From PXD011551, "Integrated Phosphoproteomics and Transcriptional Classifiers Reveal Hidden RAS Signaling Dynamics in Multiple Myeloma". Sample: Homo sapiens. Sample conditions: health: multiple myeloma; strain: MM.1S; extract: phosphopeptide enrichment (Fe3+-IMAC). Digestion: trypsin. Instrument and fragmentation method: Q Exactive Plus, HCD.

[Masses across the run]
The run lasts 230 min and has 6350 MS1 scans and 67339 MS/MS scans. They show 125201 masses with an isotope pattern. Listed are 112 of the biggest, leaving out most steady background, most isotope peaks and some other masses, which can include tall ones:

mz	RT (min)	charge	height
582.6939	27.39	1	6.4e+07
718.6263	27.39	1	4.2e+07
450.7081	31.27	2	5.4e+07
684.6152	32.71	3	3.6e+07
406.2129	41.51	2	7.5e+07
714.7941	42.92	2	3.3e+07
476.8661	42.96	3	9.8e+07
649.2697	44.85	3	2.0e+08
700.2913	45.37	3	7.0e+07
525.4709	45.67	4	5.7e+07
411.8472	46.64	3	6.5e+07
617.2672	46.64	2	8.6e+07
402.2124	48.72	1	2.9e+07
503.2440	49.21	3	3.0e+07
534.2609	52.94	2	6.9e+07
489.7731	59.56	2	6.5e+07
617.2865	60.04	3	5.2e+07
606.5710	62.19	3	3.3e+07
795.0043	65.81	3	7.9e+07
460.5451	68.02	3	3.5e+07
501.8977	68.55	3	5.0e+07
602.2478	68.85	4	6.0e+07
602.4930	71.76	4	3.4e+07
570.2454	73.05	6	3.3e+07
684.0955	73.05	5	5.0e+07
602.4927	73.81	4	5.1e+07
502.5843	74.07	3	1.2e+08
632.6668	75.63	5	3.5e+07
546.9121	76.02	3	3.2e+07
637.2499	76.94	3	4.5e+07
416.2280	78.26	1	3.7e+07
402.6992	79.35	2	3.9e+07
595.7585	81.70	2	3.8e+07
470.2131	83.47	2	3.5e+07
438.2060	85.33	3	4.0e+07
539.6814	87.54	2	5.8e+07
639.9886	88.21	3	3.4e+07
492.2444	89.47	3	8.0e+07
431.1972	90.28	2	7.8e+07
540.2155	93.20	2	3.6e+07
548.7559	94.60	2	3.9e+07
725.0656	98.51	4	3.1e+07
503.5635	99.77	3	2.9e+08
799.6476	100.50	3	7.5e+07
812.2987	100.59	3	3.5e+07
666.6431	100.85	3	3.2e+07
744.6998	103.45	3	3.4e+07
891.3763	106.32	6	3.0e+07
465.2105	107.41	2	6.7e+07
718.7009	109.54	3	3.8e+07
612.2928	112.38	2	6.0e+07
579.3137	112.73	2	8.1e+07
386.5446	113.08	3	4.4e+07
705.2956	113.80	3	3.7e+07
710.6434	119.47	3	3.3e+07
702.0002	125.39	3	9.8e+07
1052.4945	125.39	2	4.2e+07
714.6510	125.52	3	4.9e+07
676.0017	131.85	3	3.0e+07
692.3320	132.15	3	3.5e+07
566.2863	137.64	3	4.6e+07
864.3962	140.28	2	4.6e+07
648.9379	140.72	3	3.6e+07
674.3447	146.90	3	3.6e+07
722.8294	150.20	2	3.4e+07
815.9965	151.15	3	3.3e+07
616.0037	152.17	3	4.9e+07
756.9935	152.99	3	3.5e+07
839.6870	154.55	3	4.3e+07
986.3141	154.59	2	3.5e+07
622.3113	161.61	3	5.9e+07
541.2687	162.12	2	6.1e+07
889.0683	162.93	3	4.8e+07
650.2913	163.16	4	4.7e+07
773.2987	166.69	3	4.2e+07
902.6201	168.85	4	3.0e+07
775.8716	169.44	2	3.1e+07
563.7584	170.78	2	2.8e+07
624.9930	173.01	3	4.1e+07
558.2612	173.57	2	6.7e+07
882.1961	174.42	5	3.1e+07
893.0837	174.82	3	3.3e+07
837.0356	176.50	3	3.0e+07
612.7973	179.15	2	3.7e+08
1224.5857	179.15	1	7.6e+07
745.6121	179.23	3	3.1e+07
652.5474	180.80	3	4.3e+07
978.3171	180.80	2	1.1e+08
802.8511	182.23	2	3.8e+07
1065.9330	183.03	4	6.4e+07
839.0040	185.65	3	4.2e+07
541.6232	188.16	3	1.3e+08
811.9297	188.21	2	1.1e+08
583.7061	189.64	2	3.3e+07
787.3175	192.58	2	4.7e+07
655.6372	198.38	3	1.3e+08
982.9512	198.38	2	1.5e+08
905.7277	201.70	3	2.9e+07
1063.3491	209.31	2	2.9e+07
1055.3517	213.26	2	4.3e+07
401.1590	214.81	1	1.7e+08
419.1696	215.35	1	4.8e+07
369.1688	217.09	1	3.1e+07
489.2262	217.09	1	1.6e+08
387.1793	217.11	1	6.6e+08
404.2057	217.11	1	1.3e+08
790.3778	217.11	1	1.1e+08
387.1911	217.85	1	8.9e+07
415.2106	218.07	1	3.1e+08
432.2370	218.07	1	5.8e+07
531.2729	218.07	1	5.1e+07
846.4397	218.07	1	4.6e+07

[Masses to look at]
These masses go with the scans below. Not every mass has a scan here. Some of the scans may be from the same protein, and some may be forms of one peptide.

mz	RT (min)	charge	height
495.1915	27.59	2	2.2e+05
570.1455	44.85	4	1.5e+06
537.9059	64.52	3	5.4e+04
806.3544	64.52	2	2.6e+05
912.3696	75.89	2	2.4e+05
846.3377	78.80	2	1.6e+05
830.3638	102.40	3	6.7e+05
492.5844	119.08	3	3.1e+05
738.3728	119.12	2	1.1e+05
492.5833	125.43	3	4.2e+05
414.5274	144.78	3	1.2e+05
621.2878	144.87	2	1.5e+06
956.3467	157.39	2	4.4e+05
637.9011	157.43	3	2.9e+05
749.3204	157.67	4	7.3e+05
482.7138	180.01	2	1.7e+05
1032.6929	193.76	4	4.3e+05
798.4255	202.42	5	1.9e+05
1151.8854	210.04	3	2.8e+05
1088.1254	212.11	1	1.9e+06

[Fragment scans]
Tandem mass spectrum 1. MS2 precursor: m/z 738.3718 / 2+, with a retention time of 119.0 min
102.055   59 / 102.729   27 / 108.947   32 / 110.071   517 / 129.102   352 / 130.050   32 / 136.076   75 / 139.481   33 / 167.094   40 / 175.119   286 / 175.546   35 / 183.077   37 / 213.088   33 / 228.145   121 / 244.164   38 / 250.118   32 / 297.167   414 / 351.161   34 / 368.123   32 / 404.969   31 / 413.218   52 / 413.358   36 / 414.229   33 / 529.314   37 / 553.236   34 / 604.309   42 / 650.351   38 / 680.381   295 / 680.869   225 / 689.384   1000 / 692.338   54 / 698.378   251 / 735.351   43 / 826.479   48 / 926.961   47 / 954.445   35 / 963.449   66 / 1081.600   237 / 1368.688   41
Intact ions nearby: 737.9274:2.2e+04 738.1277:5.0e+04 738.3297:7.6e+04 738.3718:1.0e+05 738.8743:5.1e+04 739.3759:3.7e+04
Fragment ions:
y1 175.119
y5 529.314
y8 826.479
y11 1081.600
b2 228.145
b3-H3PO4 297.167
parent-H3PO4^2 689.384
Peptide: RAS(+79.97)PGTPLSPGSLR (probable, 90%)
From: Solute carrier organic anion transporter family member 4A1 (SLCO4A1, Q96BD0)

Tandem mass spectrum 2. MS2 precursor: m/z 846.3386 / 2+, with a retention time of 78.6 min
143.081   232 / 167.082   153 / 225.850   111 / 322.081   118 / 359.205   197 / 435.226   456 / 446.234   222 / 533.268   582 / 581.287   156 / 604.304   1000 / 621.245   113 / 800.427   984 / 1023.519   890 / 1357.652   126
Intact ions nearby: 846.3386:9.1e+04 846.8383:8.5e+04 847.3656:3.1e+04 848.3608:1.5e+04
Fragment ions:
y3 359.205
y4 446.234
y5 533.268
y6 604.304
y8 800.427
b2 143.081
y9-H3PO4^2 435.226
y11-H3PO4 1023.519
internal S(+79.97)PG 322.081
Peptide: AASSSS(+79.97)PGS(+79.97)PVASSPSR (uncertain, 60%); alternatively AASSS(+79.97)SPGS(+79.97)PVASSPSR (outside chance, 15%); alternatively AASS(+79.97)SSPGS(+79.97)PVASSPSR (outside chance, 10%); alternatively AAS(+79.97)SSSPGS(+79.97)PVASSPSR (outside chance, 10%)
The peaks do not settle the modification site.
From: Golgi-specific brefeldin A-resistance guanine nucleotide exchange factor 1 (GBF1, Q92538)

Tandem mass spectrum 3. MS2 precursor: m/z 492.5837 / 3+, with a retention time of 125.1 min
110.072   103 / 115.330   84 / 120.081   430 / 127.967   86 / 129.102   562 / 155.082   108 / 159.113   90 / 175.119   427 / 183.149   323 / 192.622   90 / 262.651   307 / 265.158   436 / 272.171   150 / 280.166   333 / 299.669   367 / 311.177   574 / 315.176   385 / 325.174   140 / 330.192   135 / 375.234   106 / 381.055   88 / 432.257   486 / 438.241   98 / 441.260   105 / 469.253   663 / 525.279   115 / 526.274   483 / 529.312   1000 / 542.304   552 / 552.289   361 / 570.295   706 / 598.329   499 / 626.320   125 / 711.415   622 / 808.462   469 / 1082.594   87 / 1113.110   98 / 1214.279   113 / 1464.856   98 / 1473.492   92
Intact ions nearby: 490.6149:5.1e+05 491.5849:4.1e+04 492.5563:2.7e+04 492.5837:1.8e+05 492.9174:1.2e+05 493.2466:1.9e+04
Fragment ions:
y1 175.119
y3 375.234
y4 432.257
y5 529.312
y5^2 265.158
b3 315.176
b5 469.253
b6 570.295
y6-H3PO4 598.329
y6-H3PO4^2 299.669
y7-H3PO4 711.415
y8-H3PO4 808.462
b6-H2O 552.289
b7-H2O^2 325.174
a5 441.260
a6 542.304
internal PG 155.082
Peptide: RASPGTPLS(+79.97)PGSLR (secure, 99%)
From: Solute carrier organic anion transporter family member 4A1 (SLCO4A1, Q96BD0)

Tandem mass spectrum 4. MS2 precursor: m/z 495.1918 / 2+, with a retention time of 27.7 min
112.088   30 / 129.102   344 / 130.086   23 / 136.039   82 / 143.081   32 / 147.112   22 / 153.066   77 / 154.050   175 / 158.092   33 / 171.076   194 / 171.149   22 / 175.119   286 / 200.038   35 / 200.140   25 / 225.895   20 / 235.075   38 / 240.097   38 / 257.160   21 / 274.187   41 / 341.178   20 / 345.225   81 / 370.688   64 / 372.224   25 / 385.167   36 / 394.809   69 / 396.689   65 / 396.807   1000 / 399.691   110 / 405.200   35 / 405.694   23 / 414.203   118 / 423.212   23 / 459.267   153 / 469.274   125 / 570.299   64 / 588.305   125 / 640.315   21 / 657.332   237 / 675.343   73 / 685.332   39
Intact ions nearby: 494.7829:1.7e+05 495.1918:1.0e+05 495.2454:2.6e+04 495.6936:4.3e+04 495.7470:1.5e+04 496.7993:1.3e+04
Fragment ions:
y1 175.119
y2 274.187
y3 345.225
y4 459.267
y5 588.305
b2 235.075
y1-NH3 158.092
y2-NH3 257.160
y5-H2O 570.299
y6-H3PO4 657.332
b2-CH4SO 171.076
immonium R-NH3 112.088
Peptide: SM(+15.99)S(+79.97)ENAVR (uncertain, 50%); alternatively S(+79.97)M(+15.99)SENAVR (uncertain, 50%)
The peaks do not settle the modification site.
From: Mitochondrial fission factor (MFF, Q9GZY8)

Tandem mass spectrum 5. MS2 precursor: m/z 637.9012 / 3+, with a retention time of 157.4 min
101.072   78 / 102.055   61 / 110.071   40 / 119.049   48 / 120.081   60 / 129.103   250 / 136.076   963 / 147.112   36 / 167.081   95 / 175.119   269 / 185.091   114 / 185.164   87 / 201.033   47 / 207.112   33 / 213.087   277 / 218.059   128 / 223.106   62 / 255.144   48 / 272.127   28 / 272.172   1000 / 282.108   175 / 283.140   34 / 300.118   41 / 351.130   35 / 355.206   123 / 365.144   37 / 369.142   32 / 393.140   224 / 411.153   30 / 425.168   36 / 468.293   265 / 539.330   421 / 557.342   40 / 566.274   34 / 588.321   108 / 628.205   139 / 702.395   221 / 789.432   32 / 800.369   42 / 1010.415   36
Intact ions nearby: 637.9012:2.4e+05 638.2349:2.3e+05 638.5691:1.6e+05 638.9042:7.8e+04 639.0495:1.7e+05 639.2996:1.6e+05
Fragment ions:
y1 175.119
y2 272.172
y4 566.274
y6 800.369
b2 218.059
y2-NH3 255.144
y3-H3PO4 355.206
y4-H3PO4 468.293
y5-H3PO4 539.330
y6-H3PO4 702.395
y7-H3PO4 789.432
b6-H3PO4 628.205
internal PD-CO 185.091
internal PD 213.087
internal PDS-H2O 282.108
internal PDS 300.118
internal PDPD 425.168
immonium E 102.055
immonium Y 136.076
Peptide: GC(+57.02)ES(+79.97)PDPDSSYALT(+79.97)PR (probable, 95%)
From: Isoform 5 of Myocyte-specific enhancer factor 2C (MEF2C, Q06413-5)

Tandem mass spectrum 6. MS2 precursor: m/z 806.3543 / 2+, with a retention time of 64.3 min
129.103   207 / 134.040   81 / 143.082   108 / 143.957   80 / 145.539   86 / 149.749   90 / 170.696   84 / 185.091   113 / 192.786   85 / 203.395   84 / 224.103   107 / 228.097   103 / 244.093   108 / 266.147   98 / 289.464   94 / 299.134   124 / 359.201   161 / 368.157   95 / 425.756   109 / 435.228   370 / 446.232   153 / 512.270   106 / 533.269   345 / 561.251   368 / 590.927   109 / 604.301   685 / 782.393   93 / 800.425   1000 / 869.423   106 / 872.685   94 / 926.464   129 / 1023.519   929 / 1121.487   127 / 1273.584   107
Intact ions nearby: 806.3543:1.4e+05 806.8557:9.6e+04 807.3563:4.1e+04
Fragment ions:
y3 359.201
y4 446.232
y5 533.269
y6 604.301
y8 800.425
y11 1121.487
y11^2 561.251
b2 143.082
y9-H3PO4^2 435.228
y10-H3PO4 926.464
y11-H3PO4 1023.519
y11-H3PO4^2 512.270
b4-H2O 299.134
internal SP 185.091
Peptide: AASSSSPGS(+79.97)PVASSPSR (secure, 99%)
From: Golgi-specific brefeldin A-resistance guanine nucleotide exchange factor 1 (GBF1, Q92538)

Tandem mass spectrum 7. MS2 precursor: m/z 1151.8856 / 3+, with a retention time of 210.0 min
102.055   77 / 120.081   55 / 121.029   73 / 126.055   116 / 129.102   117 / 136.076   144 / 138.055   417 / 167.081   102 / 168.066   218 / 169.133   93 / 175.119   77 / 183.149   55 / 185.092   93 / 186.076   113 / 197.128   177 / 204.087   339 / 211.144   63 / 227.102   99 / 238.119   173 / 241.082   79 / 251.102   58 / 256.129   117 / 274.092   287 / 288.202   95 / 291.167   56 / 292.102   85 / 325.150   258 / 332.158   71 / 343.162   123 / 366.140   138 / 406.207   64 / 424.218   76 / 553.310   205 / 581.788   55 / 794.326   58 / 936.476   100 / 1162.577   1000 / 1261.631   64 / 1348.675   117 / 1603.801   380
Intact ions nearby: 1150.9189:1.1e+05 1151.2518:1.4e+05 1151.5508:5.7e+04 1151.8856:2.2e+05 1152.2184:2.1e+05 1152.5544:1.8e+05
Fragment ions:
y1 175.119
y2 288.202
y8 936.476
y10 1162.577
y10^2 581.788
y11 1261.631
y12 1348.675
y15 1603.801
b2 251.102
b3-H2O 332.158
internal PSA-H2O 238.119
internal PSA 256.129
internal PSAS 343.162
immonium E 102.055
immonium Y 136.076
Peptide: YSVEASS(+79.97)PGHGSPLSSLLPSASVPESMTISELR at M+1 (outside chance, 35%); alternatively YSVEASSPGHGS(+79.97)PLSSLLPSASVPESMTISELR at M+1 (outside chance, 35%); alternatively YSVEAS(+79.97)SPGHGSPLSSLLPSASVPESMTISELR at M+1 (outside chance, 10%); alternatively YSVEASSPGHGSPLSS(+79.97)LLPSASVPESMTISELR at M+1 (outside chance, 5%)
The peaks do not settle the modification site.
From: Sorting nexin-29 (SNX29, Q8TEQ0)

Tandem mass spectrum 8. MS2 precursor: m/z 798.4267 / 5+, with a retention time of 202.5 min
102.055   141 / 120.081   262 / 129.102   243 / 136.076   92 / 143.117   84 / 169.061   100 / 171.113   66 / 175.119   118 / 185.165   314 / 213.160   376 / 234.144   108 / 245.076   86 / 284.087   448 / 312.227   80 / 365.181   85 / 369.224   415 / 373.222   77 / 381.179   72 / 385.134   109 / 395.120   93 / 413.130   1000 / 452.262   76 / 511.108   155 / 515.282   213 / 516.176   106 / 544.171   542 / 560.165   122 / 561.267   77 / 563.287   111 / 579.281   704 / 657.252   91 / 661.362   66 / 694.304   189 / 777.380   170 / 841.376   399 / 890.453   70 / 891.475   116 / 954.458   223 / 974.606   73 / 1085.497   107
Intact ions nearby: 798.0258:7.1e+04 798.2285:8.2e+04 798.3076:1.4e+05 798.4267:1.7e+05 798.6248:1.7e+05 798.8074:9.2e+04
Fragment ions:
y1 175.119
y3 369.224
b2 213.160
b3 312.227
y4-H3PO4 452.262
y9-H3PO4 974.606
a2 185.165
internal PFK 373.222
immonium E 102.055
immonium F 120.081
Peptide: IVVAGNNEDVSFSRPADLDLIQSTPFKPLALKT(+79.97)PPR at M+2 (uncertain, 50%)
From: Mitochondrial fission factor (MFF, Q9GZY8), if the peptide is right

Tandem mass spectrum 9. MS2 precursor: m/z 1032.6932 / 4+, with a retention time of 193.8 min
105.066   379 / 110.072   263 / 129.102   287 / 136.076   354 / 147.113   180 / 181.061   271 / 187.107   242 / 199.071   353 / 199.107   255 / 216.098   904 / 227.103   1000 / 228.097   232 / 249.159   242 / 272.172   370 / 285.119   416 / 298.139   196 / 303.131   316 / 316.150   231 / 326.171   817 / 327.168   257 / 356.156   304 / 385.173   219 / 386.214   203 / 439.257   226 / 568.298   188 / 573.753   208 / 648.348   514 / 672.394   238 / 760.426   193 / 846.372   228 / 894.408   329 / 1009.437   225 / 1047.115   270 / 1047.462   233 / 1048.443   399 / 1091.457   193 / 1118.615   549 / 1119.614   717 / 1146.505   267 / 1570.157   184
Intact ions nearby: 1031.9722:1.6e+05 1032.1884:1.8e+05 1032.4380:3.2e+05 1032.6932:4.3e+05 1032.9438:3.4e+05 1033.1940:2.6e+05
Fragment ions:
y2 272.172
y3 386.214
y5 648.348
y7 894.408
y8 1009.437
y9 1146.505
y9^2 573.753
b2 216.098
b3 303.131
y20-H3PO4^2 1091.457
y28-H3PO4^2 1570.157
b2-NH3 199.071
b3-H2O 285.119
b4-H2O 356.156
internal SV 187.107
internal PE-CO 199.107
internal PE 227.103
internal SVE-H2O 298.139
internal SVE 316.150
internal PEV 326.171
internal IPEV 439.257
internal PEVLE 568.298
immonium H 110.072
immonium Y 136.076
Peptide: SQSASVESIPEVLEEC(+57.02)TSPADHSDS(+79.97)ASVHDMDYVNPR at M+2 (outside chance, 25%); alternatively SQSASVESIPEVLEEC(+57.02)TSPADHS(+79.97)DSASVHDMDYVNPR at M+2 (outside chance, 20%); alternatively SQSASVESIPEVLEEC(+57.02)TS(+79.97)PADHSDSASVHDMDYVNPR at M+2 (outside chance, 20%); alternatively SQSASVESIPEVLEEC(+57.02)TSPADHSDSAS(+79.97)VHDMDYVNPR at M+2 (outside chance, 15%)
The peaks do not settle the modification site.
From: Golgi-specific brefeldin A-resistance guanine nucleotide exchange factor 1 (GBF1, Q92538), if the peptide is right

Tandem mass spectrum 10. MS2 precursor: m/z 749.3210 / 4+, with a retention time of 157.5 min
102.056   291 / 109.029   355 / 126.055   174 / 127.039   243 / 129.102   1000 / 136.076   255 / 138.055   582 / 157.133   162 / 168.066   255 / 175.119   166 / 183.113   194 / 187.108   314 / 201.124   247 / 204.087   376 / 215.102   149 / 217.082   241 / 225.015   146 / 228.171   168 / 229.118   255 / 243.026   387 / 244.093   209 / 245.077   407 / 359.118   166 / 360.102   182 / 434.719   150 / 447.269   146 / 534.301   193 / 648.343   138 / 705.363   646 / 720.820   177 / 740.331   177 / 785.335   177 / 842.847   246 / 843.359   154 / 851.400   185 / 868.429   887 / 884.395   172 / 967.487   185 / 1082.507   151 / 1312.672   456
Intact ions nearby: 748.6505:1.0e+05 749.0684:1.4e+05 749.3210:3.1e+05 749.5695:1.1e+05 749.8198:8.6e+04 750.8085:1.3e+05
Fragment ions:
y4 447.269
y5 534.301
y6 648.343
y7 705.363
y8 868.429
y8^2 434.719
y9 967.487
y10 1082.507
y13^2 720.820
y14^2 785.335
y15^2 842.847
b2 229.118
b7 851.400
y1-H2O 129.102
a2 201.124
internal DEN 359.118
internal DDE 360.102
immonium E 102.056
immonium Y 136.076
Peptide: LDVKS(+79.97)IDDEDVDENEDDVYGNSSGRK at M+1 (probable, 90%)
From: Sorting nexin-29 (SNX29, Q8TEQ0) (or a close relative)

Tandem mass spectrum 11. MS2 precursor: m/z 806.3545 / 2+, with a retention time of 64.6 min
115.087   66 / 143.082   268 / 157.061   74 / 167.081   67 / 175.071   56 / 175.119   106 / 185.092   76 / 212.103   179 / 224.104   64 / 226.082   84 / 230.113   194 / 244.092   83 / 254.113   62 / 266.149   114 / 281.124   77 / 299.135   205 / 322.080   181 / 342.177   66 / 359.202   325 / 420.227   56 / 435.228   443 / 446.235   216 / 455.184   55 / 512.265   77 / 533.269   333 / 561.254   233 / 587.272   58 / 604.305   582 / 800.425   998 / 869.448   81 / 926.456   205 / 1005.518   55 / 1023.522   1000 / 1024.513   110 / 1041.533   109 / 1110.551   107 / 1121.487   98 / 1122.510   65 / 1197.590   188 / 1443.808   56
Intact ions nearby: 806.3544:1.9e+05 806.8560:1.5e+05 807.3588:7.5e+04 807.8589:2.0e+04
The same precursor as scan 6 and at about the same time. Shared peaks include scan 6's b2, y3, y4, y5, y6, y8, y11 and y11^2.
Fragment ions:
y1 175.119
y3 359.202
y4 446.235
y5 533.269
y6 604.305
y8 800.425
y11 1121.487
y11^2 561.254
b2 143.082
b3 230.113
y3-NH3 342.177
y6-NH3 587.272
y9-H3PO4 869.448
y9-H3PO4^2 435.228
y10-H3PO4 926.456
y11-H3PO4 1023.522
y11-H3PO4^2 512.265
y12-H3PO4 1110.551
y13-H3PO4 1197.590
b3-H2O 212.103
b4-H2O 299.135
a2 115.087
internal SS-H2O 157.061
internal SP-H2O 167.081
internal SS 175.071
internal SP 185.092
internal PGS(+79.97) 322.080
Peptide: AASSSSPGS(+79.97)PVASSPSR (secure, 99%)
From: Golgi-specific brefeldin A-resistance guanine nucleotide exchange factor 1 (GBF1, Q92538)

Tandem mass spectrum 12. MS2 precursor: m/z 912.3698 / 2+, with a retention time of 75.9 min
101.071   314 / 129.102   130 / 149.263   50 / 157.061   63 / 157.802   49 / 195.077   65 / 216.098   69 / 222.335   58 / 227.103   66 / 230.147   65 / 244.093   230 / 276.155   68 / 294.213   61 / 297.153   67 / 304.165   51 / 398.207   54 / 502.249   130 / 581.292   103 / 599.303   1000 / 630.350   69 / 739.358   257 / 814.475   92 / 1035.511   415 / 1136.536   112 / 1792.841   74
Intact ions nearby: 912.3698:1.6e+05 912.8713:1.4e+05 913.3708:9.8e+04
Fragment ions:
y2 276.155
y4 502.249
y5 599.303
y1-H2O 129.102
y5-H2O 581.292
y7-H3PO4 739.358
y10-H3PO4 1035.511
y11-H3PO4 1136.536
b2-H2O 157.061
internal SQ 216.098
internal PE 227.103
internal QD 244.093
internal PAQ 297.153
internal TPAQ 398.207
immonium Q 101.071
Peptide: SSQDGDTPAQAS(+79.97)PPEEK (probable, 90%)
From: Rho GTPase-activating protein 27 (ARHGAP27, Q6ZUM4)

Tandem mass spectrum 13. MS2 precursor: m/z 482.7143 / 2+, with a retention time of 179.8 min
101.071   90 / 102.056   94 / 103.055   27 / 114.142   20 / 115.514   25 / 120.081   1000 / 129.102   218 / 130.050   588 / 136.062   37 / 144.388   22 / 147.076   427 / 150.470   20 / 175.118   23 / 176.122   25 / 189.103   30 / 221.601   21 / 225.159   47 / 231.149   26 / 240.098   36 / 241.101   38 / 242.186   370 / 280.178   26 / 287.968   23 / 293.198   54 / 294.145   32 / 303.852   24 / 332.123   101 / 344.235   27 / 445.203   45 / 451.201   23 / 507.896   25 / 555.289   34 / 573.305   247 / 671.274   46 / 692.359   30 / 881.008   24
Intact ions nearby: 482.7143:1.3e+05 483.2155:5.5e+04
Fragment ions:
y1 147.076
y2 294.145
b2 242.186
b5 671.274
y1-NH3 130.050
b2-NH3 225.159
b5-H3PO4 573.305
immonium Q 101.071
immonium F 120.081
Peptide: KLS(+79.97)FDFQ (probable, 90%)
From: Tryptophan--tRNA ligase, cytoplasmic (WARS1, P23381)

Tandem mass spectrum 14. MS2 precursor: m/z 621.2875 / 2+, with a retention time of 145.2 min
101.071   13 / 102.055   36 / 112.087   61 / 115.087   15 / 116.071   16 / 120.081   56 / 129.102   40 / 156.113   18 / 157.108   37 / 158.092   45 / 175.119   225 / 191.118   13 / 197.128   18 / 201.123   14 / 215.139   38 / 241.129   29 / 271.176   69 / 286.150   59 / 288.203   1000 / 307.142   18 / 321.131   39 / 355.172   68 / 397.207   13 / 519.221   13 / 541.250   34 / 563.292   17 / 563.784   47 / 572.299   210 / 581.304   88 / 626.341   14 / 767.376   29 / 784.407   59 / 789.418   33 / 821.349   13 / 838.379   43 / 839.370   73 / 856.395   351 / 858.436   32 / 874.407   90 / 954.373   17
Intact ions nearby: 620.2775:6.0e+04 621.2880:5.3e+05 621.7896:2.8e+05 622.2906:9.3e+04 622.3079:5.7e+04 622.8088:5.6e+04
Fragment ions:
y1 175.119
y2 288.203
y6 789.418
b2 286.150
b7 954.373
y1-H2O 157.108
y1-NH3 158.092
y2-NH3 271.176
b3-H3PO4 355.172
b4-H3PO4 541.250
b7-H3PO4 856.395
parent-H3PO4^2 572.299
internal IS 201.123
immonium E 102.055
immonium R-NH3 112.087
Peptide: RES(+79.97)WISDIR (secure, 98%)
From: Coronin-7 (CORO7, P57737)

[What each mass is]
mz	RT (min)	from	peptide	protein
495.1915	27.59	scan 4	SM(+15.99)S(+79.97)ENAVR (site uncertain)	MFF
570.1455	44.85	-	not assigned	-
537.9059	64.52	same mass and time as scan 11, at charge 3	AASSSSPGS(+79.97)PVASSPSR	GBF1
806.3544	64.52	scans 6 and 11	AASSSSPGS(+79.97)PVASSPSR	GBF1
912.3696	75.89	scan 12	SSQDGDTPAQAS(+79.97)PPEEK	ARHGAP27
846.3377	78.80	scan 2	AASSSS(+79.97)PGS(+79.97)PVASSPSR (site uncertain)	GBF1
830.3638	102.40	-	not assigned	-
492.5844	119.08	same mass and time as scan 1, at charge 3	RAS(+79.97)PGTPLSPGSLR	SLCO4A1
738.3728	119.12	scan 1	RAS(+79.97)PGTPLSPGSLR	SLCO4A1
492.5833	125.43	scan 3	RASPGTPLS(+79.97)PGSLR	SLCO4A1
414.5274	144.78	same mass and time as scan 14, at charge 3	RES(+79.97)WISDIR	CORO7
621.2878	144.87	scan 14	RES(+79.97)WISDIR	CORO7
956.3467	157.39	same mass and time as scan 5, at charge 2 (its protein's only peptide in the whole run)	GC(+57.02)ES(+79.97)PDPDSSYALT(+79.97)PR	MEF2C (rests on one peptide)
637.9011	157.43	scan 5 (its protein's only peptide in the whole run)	GC(+57.02)ES(+79.97)PDPDSSYALT(+79.97)PR	MEF2C (rests on one peptide)
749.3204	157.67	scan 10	LDVKS(+79.97)IDDEDVDENEDDVYGNSSGRK at M+1	SNX29 (or a close relative)
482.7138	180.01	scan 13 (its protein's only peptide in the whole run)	KLS(+79.97)FDFQ	WARS1 (rests on one peptide)
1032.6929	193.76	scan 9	SQSASVESIPEVLEEC(+57.02)TSPADHSDS(+79.97)ASVHDMDYVNPR at M+2 (only a guess)	GBF1, if the peptide is right
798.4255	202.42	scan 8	IVVAGNNEDVSFSRPADLDLIQSTPFKPLALKT(+79.97)PPR at M+2 (uncertain)	MFF, if the peptide is right
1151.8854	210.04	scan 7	YSVEASS(+79.97)PGHGSPLSSLLPSASVPESMTISELR at M+1 (site uncertain)	SNX29
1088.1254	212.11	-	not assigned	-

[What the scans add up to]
- Scans 7 and 10: 2 peptides of Sorting nexin-29 (SNX29, Q8TEQ0). These scans cover residues 340-365 and 439-471 of its 813 residues. 1 of the peptides could also come from a close relative.